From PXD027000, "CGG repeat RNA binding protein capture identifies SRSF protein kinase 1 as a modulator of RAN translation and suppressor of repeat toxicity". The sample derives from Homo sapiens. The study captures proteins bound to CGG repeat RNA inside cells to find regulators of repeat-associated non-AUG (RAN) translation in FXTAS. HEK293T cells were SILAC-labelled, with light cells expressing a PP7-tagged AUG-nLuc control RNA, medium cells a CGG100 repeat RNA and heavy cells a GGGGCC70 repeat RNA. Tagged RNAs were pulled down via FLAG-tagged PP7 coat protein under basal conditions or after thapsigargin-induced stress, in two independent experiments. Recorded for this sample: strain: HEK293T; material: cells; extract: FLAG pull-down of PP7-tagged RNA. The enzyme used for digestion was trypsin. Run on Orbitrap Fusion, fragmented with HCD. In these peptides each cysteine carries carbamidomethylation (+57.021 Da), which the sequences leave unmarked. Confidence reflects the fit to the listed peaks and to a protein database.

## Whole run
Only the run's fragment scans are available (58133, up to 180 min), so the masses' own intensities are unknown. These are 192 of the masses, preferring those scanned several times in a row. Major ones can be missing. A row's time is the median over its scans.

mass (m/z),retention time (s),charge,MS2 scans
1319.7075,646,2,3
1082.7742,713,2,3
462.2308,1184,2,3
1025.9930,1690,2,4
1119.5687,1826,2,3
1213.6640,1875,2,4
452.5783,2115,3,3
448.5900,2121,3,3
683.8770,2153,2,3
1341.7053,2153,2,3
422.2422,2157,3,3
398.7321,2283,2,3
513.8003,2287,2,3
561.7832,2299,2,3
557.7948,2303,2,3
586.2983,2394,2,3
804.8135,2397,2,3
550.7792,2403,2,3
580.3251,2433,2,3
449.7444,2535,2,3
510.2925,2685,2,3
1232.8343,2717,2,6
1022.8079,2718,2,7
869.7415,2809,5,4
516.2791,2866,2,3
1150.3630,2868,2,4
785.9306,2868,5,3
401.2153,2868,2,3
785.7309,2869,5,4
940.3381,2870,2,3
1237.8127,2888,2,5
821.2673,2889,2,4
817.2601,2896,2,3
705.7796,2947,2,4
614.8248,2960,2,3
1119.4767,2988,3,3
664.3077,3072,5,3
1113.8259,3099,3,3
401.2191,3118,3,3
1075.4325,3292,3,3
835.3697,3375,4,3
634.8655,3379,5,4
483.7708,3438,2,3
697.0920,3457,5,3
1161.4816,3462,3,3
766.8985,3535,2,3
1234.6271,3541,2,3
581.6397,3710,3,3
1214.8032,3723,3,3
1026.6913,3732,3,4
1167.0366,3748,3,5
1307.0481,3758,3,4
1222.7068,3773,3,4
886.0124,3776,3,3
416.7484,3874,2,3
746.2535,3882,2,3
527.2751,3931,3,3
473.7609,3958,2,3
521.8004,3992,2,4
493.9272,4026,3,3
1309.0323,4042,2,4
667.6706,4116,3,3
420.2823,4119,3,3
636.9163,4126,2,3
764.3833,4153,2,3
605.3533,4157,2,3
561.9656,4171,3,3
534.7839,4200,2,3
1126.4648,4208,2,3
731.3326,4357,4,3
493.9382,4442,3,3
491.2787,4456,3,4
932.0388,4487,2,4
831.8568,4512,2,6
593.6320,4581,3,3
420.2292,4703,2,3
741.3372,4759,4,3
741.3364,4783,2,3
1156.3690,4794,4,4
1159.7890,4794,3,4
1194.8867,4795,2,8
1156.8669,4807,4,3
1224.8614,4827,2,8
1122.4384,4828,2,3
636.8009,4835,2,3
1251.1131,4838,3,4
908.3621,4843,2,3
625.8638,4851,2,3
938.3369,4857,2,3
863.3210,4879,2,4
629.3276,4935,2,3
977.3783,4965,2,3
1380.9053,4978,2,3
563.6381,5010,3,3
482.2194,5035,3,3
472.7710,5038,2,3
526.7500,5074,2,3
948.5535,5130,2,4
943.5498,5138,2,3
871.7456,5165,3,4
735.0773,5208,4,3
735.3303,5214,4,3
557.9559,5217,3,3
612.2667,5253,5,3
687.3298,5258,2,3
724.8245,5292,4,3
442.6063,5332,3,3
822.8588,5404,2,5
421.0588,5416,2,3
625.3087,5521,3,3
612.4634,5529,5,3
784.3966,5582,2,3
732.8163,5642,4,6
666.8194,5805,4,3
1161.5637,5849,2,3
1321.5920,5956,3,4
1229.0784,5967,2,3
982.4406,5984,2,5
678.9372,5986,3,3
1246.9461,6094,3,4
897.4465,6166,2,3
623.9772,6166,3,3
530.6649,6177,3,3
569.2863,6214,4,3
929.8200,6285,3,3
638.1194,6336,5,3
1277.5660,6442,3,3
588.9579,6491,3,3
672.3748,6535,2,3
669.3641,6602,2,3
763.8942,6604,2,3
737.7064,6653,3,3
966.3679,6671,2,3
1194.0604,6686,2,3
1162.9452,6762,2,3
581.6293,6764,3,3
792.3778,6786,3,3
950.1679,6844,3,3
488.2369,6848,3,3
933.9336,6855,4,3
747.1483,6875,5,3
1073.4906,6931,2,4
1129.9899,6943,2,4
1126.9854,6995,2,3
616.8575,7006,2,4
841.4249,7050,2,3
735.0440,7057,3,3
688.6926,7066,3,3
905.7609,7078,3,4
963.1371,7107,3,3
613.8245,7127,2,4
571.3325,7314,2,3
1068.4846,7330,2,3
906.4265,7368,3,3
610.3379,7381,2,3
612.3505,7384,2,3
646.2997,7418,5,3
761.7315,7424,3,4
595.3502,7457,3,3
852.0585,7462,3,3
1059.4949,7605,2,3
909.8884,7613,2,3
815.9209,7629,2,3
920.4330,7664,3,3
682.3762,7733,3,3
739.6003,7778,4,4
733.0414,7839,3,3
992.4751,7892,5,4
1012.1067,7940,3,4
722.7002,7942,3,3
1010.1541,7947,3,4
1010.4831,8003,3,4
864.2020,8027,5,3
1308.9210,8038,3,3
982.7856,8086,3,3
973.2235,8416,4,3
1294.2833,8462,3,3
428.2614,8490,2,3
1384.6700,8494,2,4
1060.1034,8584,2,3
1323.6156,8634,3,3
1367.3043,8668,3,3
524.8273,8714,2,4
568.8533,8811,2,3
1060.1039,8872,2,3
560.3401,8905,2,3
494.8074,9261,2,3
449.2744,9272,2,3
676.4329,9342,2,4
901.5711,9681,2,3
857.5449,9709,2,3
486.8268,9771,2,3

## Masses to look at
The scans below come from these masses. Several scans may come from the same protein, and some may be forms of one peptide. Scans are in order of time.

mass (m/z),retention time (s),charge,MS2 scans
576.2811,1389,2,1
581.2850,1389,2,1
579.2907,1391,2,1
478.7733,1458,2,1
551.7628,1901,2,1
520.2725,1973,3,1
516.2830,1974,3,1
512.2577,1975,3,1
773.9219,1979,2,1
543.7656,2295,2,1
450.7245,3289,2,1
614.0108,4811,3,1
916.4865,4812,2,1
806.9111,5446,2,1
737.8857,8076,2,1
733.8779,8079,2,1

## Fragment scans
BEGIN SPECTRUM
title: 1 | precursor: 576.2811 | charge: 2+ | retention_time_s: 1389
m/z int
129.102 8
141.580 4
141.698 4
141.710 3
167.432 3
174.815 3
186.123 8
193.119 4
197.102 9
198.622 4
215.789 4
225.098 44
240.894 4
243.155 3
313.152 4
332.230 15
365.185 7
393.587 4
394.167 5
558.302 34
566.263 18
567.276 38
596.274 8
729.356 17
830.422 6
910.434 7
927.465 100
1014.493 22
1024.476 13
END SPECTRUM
Ranked matches:
  HSPTPQQSNR (0.90)
Explained peaks:
* 197.102 = a2
* 225.098 = b2
* 365.185 = y6++
* 567.276 = p-H2O++
* 729.356 = y6
* 830.422 = y7
* 910.434 = y8-NH3
* 927.465 = y8
* 1014.493 = y9

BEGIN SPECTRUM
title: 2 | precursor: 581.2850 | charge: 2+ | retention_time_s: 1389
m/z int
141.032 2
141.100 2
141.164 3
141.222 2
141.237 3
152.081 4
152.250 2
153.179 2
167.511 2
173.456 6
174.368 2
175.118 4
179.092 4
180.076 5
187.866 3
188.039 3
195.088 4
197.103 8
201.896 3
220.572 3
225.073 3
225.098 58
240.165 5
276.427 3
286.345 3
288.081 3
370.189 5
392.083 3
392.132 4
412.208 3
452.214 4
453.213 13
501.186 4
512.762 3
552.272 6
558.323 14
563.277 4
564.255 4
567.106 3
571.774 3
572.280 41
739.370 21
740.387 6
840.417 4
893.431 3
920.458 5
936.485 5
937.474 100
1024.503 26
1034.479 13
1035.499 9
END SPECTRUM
Against scan 1, the neutral mass is about 10.01 Da heavier. Recurring here: scan 1's b2. Shifted by that mass, divided by the ion's charge: that scan's y6 to 739.370, y6++ to 370.189, y7 to 840.417, y8 to 937.474, y9 to 1024.503.
Ranked matches:
  HSPTPQQSNR(+10) (0.65)
  other (0.35)
Explained peaks:
* 197.103 = a2
* 225.098 = b2
* 370.189 = y6++
* 572.280 = p-H2O++
* 739.370 = y6
* 840.417 = y7
* 937.474 = y8
* 1024.503 = y9

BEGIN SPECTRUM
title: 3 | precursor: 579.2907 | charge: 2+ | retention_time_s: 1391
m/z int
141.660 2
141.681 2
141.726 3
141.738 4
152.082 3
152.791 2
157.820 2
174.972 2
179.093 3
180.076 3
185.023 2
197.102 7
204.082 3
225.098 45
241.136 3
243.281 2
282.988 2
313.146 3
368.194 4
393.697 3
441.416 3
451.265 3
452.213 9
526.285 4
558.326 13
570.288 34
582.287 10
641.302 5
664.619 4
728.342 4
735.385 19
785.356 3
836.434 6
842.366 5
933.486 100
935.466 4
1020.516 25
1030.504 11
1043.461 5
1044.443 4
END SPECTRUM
Against scan 1, the neutral mass is about 6.02 Da heavier. The peaks in common include that scan's b2. Shifted by that mass, divided by the ion's charge: scan 1's y6 to 735.385, y6++ to 368.194, y7 to 836.434, y8 to 933.486, y9 to 1020.516.
Ranked matches:
  HSPTPQQSNR(+6) (0.65)
  other (0.35)
Explained peaks:
* 197.102 = a2
* 225.098 = b2
* 368.194 = y6++
* 570.288 = p-H2O++
* 735.385 = y6
* 836.434 = y7
* 933.486 = y8
* 1020.516 = y9

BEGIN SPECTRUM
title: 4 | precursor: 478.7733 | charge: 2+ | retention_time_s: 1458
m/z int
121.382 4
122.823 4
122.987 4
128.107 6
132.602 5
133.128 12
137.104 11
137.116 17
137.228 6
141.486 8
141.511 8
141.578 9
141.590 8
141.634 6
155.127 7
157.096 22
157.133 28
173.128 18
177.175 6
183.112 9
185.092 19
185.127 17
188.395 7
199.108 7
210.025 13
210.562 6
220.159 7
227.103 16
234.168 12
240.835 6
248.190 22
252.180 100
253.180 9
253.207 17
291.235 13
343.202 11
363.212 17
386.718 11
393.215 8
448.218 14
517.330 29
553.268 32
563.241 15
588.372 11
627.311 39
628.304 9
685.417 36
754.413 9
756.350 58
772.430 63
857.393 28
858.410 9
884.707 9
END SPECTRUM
Ranked matches:
  SPSPAPEK(+8)K(+8) (0.99)
Explained peaks:
* 137.116 = y1-H2O
* 155.127 = y1
* 157.096 = a2
* 185.092 = b2
* 291.235 = y2
* 517.330 = y4
* 588.372 = y5
* 685.417 = y6

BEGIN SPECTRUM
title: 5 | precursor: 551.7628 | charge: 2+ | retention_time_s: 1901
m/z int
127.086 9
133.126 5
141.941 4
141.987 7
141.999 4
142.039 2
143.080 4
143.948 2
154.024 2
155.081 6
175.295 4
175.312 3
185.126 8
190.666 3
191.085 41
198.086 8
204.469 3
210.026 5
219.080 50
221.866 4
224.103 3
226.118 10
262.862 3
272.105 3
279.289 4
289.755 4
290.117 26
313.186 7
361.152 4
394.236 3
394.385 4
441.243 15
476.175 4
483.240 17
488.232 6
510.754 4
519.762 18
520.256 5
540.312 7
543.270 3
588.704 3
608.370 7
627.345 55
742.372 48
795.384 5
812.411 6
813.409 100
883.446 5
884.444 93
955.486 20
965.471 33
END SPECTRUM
Ranked matches:
  M(ox)AAADSVQQR(+10) (0.99)
Explained peaks:
* 143.080 = int AA
* 155.081 = b2-CH4SO
* 185.126 = y1
* 191.085 = a2
* 219.080 = b2
* 226.118 = b3-CH4SO
* 272.105 = b3-H2O
* 290.117 = b3
* 313.186 = y2
* 361.152 = b4
* 441.243 = y3
* 476.175 = b5
* 519.762 = p-CH4SO++
* 540.312 = y4
* 627.345 = y5
* 742.372 = y6
* 813.409 = y7
* 884.444 = y8
* 955.486 = y9

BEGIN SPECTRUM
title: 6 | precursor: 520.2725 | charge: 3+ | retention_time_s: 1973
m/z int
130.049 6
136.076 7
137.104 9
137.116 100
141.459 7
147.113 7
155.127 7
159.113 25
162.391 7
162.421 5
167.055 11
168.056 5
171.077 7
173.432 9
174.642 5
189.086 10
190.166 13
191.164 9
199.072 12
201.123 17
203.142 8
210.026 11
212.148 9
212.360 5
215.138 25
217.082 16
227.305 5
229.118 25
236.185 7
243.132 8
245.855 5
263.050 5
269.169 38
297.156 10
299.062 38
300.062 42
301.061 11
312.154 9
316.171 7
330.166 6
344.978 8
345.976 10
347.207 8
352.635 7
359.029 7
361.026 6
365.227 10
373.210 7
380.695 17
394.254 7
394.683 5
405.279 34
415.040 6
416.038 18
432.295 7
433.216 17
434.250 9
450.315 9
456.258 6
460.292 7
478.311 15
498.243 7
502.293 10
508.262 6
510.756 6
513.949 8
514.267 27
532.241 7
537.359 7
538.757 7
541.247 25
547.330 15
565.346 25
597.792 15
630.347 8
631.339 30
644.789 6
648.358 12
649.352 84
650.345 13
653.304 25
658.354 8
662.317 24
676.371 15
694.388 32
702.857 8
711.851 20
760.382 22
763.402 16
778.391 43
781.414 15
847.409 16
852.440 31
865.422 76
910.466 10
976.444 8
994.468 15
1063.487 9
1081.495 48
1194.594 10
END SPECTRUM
Ranked matches:
  K(+8)VELSESEEDK(+8)GGK(+8) (0.99)
Explained peaks:
* 137.116 = y1-H2O
* 155.127 = y1
* 189.086 = int SE-CO
* 199.072 = int SE-H2O
* 201.123 = int LS
* 203.142 = y4++
* 212.148 = y2
* 215.138 = int EL-CO
* 217.082 = int SE
* 229.118 = int VE
* 236.185 = b2
* 243.132 = int EL
* 269.169 = y3
* 312.154 = int ELS-H2O
* 316.171 = y6-H2O++
* 330.166 = int ELS
* 365.227 = b3
* 380.695 = y7-H2O++
* 405.279 = y4
* 433.216 = y8++
* 450.315 = a4
* 478.311 = b4
* 502.293 = y5-H2O
* 514.267 = p-H2O+++
* 532.241 = y10-H2O++
* 541.247 = y10++
* 547.330 = b5-H2O
* 565.346 = b5
* 597.792 = y11++
* 631.339 = y6-H2O
* 649.352 = y6
* 653.304 = y12-H2O++
* 662.317 = y12++
* 676.371 = b6-H2O
* 694.388 = b6
* 702.857 = b13++
* 711.851 = y13++
* 760.382 = y7-H2O
* 763.402 = b7-H2O
* 778.391 = y7
* 781.414 = b7
* 847.409 = y8-H2O
* 865.422 = y8
* 910.466 = b8
* 976.444 = y9-H2O
* 994.468 = y9
* 1063.487 = y10-H2O
* 1081.495 = y10
* 1194.594 = y11

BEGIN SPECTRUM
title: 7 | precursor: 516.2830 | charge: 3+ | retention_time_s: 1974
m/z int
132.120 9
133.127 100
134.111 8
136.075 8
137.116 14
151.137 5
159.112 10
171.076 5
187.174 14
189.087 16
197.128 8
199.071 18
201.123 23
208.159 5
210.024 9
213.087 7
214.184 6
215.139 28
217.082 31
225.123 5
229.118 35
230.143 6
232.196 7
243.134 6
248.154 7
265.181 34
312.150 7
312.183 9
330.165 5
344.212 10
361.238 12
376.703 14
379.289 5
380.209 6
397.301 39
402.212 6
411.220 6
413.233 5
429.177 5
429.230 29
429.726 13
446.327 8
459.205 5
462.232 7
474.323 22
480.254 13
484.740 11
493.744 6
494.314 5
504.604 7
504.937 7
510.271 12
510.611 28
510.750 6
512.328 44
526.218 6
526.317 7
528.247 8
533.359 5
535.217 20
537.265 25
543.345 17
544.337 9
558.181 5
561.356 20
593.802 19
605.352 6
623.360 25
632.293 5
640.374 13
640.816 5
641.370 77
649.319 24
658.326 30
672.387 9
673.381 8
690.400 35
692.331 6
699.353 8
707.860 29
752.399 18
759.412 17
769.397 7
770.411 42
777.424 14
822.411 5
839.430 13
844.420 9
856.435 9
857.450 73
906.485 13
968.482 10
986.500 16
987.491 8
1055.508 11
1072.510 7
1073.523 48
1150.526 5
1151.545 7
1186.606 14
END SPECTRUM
Ranked matches:
  K(+4)VELSESEEDK(+4)GGK(+4) (0.99)
Explained peaks:
* 133.127 = y1-H2O
* 134.111 = y1-NH3
* 151.137 = y1
* 189.087 = int SE-CO
* 199.071 = int SE-H2O
* 201.123 = int LS
* 208.159 = y2
* 214.184 = b2-H2O
* 215.139 = int EL-CO
* 217.082 = int SE
* 225.123 = int EL-H2O
* 229.118 = int VE
* 232.196 = b2
* 243.134 = int EL
* 248.154 = y3-NH3
* 265.181 = y3
* 312.183 = y6-H2O++
* 330.165 = int ELS
* 344.212 = b3-NH3
* 361.238 = b3
* 376.703 = y7-H2O++
* 379.289 = y4-H2O
* 380.209 = b7-H2O++
* 397.301 = y4
* 429.230 = y8++
* 446.327 = a4
* 459.205 = int ELSE
* 474.323 = b4
* 484.740 = y9-H2O++
* 493.744 = y9++
* 494.314 = y5-H2O
* 510.271 = p-H2O+++
* 510.611 = p-NH3+++
* 512.328 = y5
* 533.359 = a5
* 537.265 = y10++
* 543.345 = b5-H2O
* 544.337 = b5-NH3
* 561.356 = b5
* 593.802 = y11++
* 623.360 = y6-H2O
* 641.370 = y6
* 649.319 = y12-H2O++
* 658.326 = y12++
* 672.387 = b6-H2O
* 673.381 = b6-NH3
* 690.400 = b6
* 699.353 = y13-NH3++
* 707.860 = y13++
* 752.399 = y7-H2O
* 759.412 = b7-H2O
* 770.411 = y7
* 777.424 = b7
* 839.430 = y8-H2O
* 857.450 = y8
* 906.485 = b8
* 968.482 = y9-H2O
* 986.500 = y9
* 1055.508 = y10-H2O
* 1073.523 = y10
* 1150.526 = b10
* 1186.606 = y11

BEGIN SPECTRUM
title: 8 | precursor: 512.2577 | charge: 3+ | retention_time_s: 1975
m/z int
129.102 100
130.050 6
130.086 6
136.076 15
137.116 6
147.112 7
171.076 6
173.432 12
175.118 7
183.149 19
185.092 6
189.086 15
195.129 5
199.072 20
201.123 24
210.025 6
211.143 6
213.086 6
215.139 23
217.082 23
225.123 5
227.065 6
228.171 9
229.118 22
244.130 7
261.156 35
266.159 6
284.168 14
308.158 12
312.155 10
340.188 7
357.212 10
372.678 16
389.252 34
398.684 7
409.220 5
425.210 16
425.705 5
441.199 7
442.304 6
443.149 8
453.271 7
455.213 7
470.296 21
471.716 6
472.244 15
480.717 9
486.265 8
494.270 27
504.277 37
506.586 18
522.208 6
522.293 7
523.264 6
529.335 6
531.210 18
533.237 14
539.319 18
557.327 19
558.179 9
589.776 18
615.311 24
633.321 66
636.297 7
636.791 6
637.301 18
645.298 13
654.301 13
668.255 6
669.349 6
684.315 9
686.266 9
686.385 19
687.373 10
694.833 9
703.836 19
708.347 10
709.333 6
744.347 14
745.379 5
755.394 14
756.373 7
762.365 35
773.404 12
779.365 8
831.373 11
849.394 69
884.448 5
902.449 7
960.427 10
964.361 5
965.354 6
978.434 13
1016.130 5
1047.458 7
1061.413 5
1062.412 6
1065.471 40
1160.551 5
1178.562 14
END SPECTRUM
Ranked matches:
  KVELSESEEDKGGK (0.99)
Explained peaks:
* 129.102 = y1-H2O
* 130.086 = y1-NH3
* 147.112 = y1
* 189.086 = int SE-CO
* 195.129 = y4++
* 199.072 = int SE-H2O
* 201.123 = int LS
* 211.143 = b2-NH3
* 217.082 = int SE
* 228.171 = b2
* 229.118 = int VE
* 244.130 = y3-NH3
* 261.156 = y3
* 308.158 = y6-H2O++
* 340.188 = b3-NH3
* 357.212 = b3
* 372.678 = y7-H2O++
* 389.252 = y4
* 442.304 = a4
* 453.271 = b4-NH3
* 470.296 = b4
* 480.717 = y9-H2O++
* 486.265 = y5-H2O
* 504.277 = y5
* 506.586 = p-NH3+++
* 529.335 = a5
* 533.237 = y10++
* 539.319 = b5-H2O
* 557.327 = b5
* 589.776 = y11++
* 615.311 = y6-H2O
* 633.321 = y6
* 645.298 = y12-H2O++
* 654.301 = y12++
* 669.349 = b6-NH3
* 694.833 = b13++
* 703.836 = y13++
* 744.347 = y7-H2O
* 755.394 = b7-H2O
* 756.373 = b7-NH3
* 762.365 = y7
* 773.404 = b7
* 849.394 = y8
* 902.449 = b8
* 960.427 = y9-H2O
* 978.434 = y9
* 1047.458 = y10-H2O
* 1065.471 = y10
* 1160.551 = y11-H2O
* 1178.562 = y11
Further peaks fit a co-eluting peptide: EDAANNYAR/2 at m/z 512.23, with y1 175.118, y3 409.220, y4 523.264, y5 637.301, y6 708.347

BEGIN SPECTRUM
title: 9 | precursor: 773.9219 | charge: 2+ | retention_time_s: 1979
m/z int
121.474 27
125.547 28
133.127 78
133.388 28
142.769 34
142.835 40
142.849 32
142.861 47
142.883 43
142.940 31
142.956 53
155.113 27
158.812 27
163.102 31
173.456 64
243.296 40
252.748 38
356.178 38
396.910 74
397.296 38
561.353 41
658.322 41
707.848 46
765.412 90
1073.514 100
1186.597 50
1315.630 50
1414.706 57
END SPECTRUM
Same neutral mass as scan 7, at another charge and at about the same time. Recurring here: scan 7's b5, y4, y10, y11, y12++ and y13++.
Ranked matches:
  K(+4)VELSESEEDK(+4)GGK(+4) (0.90)
Explained peaks:
* 133.127 = y1-H2O
* 397.296 = y4
* 561.353 = b5
* 658.322 = y12++
* 707.848 = y13++
* 765.412 = p-NH3++
* 1073.514 = y10
* 1186.597 = y11
* 1315.630 = y12
* 1414.706 = y13

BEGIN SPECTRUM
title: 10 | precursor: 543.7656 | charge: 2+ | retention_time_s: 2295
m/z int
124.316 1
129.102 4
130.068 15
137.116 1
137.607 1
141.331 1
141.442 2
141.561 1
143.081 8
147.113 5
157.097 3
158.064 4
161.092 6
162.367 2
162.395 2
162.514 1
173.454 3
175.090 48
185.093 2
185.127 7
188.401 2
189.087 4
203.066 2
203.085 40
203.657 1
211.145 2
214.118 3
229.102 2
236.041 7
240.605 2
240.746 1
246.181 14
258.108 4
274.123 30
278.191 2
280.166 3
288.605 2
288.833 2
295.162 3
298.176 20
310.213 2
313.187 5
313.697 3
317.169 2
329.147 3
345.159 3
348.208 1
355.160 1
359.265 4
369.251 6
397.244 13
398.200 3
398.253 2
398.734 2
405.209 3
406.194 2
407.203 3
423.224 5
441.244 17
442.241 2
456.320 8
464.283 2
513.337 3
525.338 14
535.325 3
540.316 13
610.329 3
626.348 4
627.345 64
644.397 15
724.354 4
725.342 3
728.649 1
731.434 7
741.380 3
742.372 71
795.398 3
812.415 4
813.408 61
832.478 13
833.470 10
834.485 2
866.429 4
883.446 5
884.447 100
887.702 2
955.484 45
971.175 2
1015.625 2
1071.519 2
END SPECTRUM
Against scan 5, this peptide measures about 15.99 Da lighter. The peaks in common include that scan's y2, y3, y4, y5, y6, y7, y8 and y9. Moved by the same mass: scan 5's b2 to 203.085, b3 to 274.123, b4 to 345.159.
Ranked matches:
  MAAADSVQQR(+10) (0.99)
Explained peaks:
* 143.081 = int AA
* 175.090 = a2
* 185.127 = y1
* 203.066 = int DS
* 203.085 = b2
* 214.118 = int AAA
* 258.108 = int AAD
* 274.123 = b3
* 313.187 = y2
* 329.147 = int AAAD
* 345.159 = b4
* 398.200 = y7-H2O++
* 441.244 = y3
* 540.316 = y4
* 627.345 = y5
* 724.354 = y6-H2O
* 725.342 = y6-NH3
* 742.372 = y6
* 795.398 = y7-H2O
* 813.408 = y7
* 866.429 = y8-H2O
* 884.447 = y8
* 955.484 = y9

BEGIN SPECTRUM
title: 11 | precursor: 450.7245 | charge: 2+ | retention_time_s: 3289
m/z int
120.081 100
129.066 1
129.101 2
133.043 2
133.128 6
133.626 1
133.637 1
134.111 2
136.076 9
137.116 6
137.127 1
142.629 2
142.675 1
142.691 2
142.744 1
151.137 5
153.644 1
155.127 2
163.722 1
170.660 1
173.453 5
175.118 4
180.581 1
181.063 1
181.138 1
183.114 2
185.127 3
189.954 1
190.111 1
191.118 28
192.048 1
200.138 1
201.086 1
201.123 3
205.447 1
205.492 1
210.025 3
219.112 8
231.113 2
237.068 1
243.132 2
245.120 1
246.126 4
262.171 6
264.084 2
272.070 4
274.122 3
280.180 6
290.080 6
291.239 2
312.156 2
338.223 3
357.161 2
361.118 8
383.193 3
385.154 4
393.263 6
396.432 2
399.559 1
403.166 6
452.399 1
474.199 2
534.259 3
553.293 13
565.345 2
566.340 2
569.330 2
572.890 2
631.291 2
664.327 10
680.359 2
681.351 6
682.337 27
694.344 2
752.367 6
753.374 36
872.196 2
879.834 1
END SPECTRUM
Ranked matches:
  FAECLEK(+4) (0.99)
Explained peaks:
* 120.081 = imm(F)
* 133.043 = imm(C(cam))
* 133.128 = y1-H2O
* 134.111 = y1-NH3
* 151.137 = y1
* 191.118 = a2
* 201.086 = int AE
* 219.112 = b2
* 243.132 = int LE
* 246.126 = int CL-CO
* 262.171 = y2-H2O
* 272.070 = int EC-H2O
* 274.122 = int CL
* 280.180 = y2
* 290.080 = int EC
* 361.118 = int AEC
* 385.154 = int ECL-H2O
* 393.263 = y3
* 403.166 = int ECL
* 474.199 = int AECL
* 553.293 = y4
* 664.327 = y5-H2O
* 682.337 = y5
* 753.374 = y6

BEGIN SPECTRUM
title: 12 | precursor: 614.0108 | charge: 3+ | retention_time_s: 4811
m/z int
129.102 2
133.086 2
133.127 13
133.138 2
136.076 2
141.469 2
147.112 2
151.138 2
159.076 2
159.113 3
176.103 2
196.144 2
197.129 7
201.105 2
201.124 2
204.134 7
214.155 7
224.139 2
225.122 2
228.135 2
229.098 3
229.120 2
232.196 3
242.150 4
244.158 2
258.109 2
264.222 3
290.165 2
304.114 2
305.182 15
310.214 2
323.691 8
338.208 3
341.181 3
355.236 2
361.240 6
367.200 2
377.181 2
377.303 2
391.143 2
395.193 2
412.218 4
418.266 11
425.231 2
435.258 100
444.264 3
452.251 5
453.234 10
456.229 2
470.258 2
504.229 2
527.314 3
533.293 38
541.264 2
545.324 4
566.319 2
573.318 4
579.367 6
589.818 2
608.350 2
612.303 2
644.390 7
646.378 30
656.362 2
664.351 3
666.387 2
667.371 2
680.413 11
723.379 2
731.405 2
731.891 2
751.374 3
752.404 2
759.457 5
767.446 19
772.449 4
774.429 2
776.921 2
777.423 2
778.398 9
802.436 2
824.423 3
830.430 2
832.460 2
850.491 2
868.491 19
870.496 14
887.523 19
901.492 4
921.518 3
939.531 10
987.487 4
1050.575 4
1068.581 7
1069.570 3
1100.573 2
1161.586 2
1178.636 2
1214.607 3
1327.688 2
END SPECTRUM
Ranked matches:
  VK(+4)EPSVQEATSTSDILK(+4) (0.99)
Explained peaks:
* 133.127 = y1-H2O
* 151.138 = y1
* 232.196 = b2
* 264.222 = y2
* 304.114 = int TSD
* 361.240 = b3
* 377.303 = y3
* 412.218 = int PSVQ
* 527.314 = b5-H2O
* 541.264 = int PSVQE
* 545.324 = b5
* 579.367 = y5
* 589.818 = y11-H2O++
* 612.303 = int PSVQEA
* 644.390 = b6
* 680.413 = y6
* 731.891 = y14-NH3++
* 767.446 = y7
* 772.449 = b7
* 850.491 = y8-H2O
* 868.491 = y8
* 901.492 = b8
* 921.518 = y9-H2O
* 939.531 = y9
* 1068.581 = y10

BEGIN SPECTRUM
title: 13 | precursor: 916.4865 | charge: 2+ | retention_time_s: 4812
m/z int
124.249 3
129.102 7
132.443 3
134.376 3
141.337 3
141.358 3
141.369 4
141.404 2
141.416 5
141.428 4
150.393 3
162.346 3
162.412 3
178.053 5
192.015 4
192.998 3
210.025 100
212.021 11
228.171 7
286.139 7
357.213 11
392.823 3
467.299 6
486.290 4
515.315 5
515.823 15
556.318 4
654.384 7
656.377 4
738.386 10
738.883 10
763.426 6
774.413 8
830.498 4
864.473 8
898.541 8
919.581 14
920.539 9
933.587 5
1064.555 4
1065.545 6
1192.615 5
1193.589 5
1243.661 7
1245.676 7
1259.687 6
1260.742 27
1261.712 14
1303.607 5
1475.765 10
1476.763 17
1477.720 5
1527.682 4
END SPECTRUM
Ranked matches:
  VKEPSVQEATSTSDILK (0.90)
Explained peaks:
* 129.102 = y1-H2O
* 228.171 = b2
* 357.213 = b3
* 738.386 = y14++
* 738.883 = y14++ M+1
* 763.426 = y7
* 864.473 = y8
* 1064.555 = y10
* 1192.615 = y11
* 1475.765 = y14
* 1476.763 = y14 M+1

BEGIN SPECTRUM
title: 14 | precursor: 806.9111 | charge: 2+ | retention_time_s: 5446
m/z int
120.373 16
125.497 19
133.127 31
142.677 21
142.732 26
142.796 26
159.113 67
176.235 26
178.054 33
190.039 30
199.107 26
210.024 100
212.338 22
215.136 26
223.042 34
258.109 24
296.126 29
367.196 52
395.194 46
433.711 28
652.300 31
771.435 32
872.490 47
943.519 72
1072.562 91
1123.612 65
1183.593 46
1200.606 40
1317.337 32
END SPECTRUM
Ranked matches:
  EPSVQEATSTSDILK(+8) (0.90)
Explained peaks:
* 199.107 = a2
* 258.109 = int QE
* 296.126 = b3-H2O
* 395.194 = b4-H2O
* 652.300 = b6-H2O
* 771.435 = y7
* 872.490 = y8
* 943.519 = y9
* 1072.562 = y10
* 1183.593 = y11-NH3

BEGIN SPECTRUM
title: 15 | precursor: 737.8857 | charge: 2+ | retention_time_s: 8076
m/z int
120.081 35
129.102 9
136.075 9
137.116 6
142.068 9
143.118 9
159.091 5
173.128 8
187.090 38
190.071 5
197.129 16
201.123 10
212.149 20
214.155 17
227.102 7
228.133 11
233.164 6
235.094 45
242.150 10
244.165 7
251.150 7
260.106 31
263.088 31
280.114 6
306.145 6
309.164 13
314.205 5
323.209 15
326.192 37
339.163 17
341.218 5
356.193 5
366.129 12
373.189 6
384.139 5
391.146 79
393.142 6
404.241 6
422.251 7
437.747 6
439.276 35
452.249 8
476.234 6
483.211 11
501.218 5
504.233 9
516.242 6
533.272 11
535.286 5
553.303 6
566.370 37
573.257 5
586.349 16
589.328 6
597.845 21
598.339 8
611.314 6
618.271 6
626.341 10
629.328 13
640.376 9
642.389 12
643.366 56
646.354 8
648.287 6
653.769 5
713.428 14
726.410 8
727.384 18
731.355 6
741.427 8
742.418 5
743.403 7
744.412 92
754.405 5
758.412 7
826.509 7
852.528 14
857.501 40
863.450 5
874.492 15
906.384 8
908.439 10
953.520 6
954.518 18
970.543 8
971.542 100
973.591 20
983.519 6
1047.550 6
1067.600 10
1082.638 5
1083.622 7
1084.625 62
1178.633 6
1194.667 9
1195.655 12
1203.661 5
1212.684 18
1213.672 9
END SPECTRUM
Ranked matches:
  MMQINLTGFLNGK(+8) (0.99)
Explained peaks:
* 120.081 = imm(F)
* 137.116 = y1-H2O
* 212.149 = y2
* 214.155 = int QI-CO
* 228.133 = int IN
* 235.094 = a2
* 242.150 = int QI
* 260.106 = int MQ
* 263.088 = b2
* 306.145 = int TGF
* 309.164 = y3-NH3
* 326.192 = y3
* 341.218 = int INL
* 356.193 = int QIN
* 373.189 = int MQI
* 391.146 = b3
* 422.251 = y4-NH3
* 439.276 = y4
* 476.234 = a4
* 504.233 = b4
* 586.349 = y5
* 597.845 = y11-H2O++
* 598.339 = y11-NH3++
* 618.271 = b5
* 626.341 = y6-NH3
* 643.366 = y6
* 726.410 = y7-H2O
* 727.384 = y7-NH3
* 731.355 = b6
* 744.412 = y7
* 857.501 = y8
* 953.520 = y9-H2O
* 954.518 = y9-NH3
* 971.542 = y9
* 1067.600 = y10-NH3
* 1084.625 = y10
* 1194.667 = y11-H2O
* 1195.655 = y11-NH3
* 1212.684 = y11

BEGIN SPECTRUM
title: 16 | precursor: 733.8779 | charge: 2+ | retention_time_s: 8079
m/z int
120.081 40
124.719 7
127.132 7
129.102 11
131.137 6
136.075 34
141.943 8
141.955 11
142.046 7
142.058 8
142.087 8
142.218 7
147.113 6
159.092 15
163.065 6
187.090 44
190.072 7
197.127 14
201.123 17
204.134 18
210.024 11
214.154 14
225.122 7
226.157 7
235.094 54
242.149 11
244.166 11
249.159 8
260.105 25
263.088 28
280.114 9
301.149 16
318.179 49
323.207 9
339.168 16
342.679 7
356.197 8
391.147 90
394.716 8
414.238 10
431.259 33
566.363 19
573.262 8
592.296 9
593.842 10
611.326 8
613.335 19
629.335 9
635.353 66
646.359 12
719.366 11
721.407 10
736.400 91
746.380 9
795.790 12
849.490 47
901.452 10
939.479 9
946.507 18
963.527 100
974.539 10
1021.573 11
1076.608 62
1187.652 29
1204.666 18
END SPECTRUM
Relative to scan 15, this peptide measures about 8.02 Da lighter. Recurring here: that scan's b2 and b3. Moved by the same mass: that scan's y2 to 204.134, y3 to 318.179, y4 to 431.259, y6 to 635.353, y7 to 736.400.
Ranked matches:
  MMQINLTGFLNGK (0.99)
Explained peaks:
* 120.081 = imm(F)
* 129.102 = y1-H2O
* 147.113 = y1
* 204.134 = y2
* 214.154 = int QI-CO
* 235.094 = a2
* 242.149 = int QI
* 260.105 = int MQ
* 263.088 = b2
* 301.149 = y3-NH3
* 318.179 = y3
* 391.147 = b3
* 414.238 = y4-NH3
* 431.259 = y4
* 635.353 = y6
* 719.366 = y7-NH3
* 736.400 = y7
* 849.490 = y8
* 946.507 = y9-NH3
* 963.527 = y9
* 1076.608 = y10
* 1187.652 = y11-NH3
* 1204.666 = y11

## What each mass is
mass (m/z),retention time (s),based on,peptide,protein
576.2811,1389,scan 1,HSPTPQQSNR,SRRM1
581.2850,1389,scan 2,HSPTPQQSNR(+10) (uncertain),"SRRM1, if the peptide is right"
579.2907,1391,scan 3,HSPTPQQSNR(+6) (uncertain),"SRRM1, if the peptide is right"
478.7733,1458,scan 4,SPSPAPEK(+8)K(+8),SRRM1
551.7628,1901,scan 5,M(ox)AAADSVQQR(+10),SRRM1
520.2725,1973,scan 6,K(+8)VELSESEEDK(+8)GGK(+8),SRRM1
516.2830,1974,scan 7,K(+4)VELSESEEDK(+4)GGK(+4),SRRM1
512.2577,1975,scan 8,KVELSESEEDKGGK,SRRM1
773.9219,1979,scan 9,K(+4)VELSESEEDK(+4)GGK(+4),SRRM1
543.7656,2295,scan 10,MAAADSVQQR(+10),SRRM1
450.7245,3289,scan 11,FAECLEK(+4),SRRM1
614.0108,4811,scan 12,VK(+4)EPSVQEATSTSDILK(+4),SRRM1
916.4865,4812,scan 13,VKEPSVQEATSTSDILK,SRRM1
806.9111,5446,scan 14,EPSVQEATSTSDILK(+8),SRRM1
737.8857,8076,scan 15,MMQINLTGFLNGK(+8),SRRM1
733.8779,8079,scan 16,MMQINLTGFLNGK,SRRM1

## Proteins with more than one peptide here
- Scans 1, 4, 5, 6, 7, 8, 9, 10, 11, 12, 13, 14, 15 and 16: 8 peptides of Serine/arginine repetitive matrix protein 1 (SRRM1, Q8IYB3). These scans cover residues 30-36, 84-96, 209-217, 230-246, 413-422 and 459-482 of its 904 residues. Scans 2 and 3 may belong here too.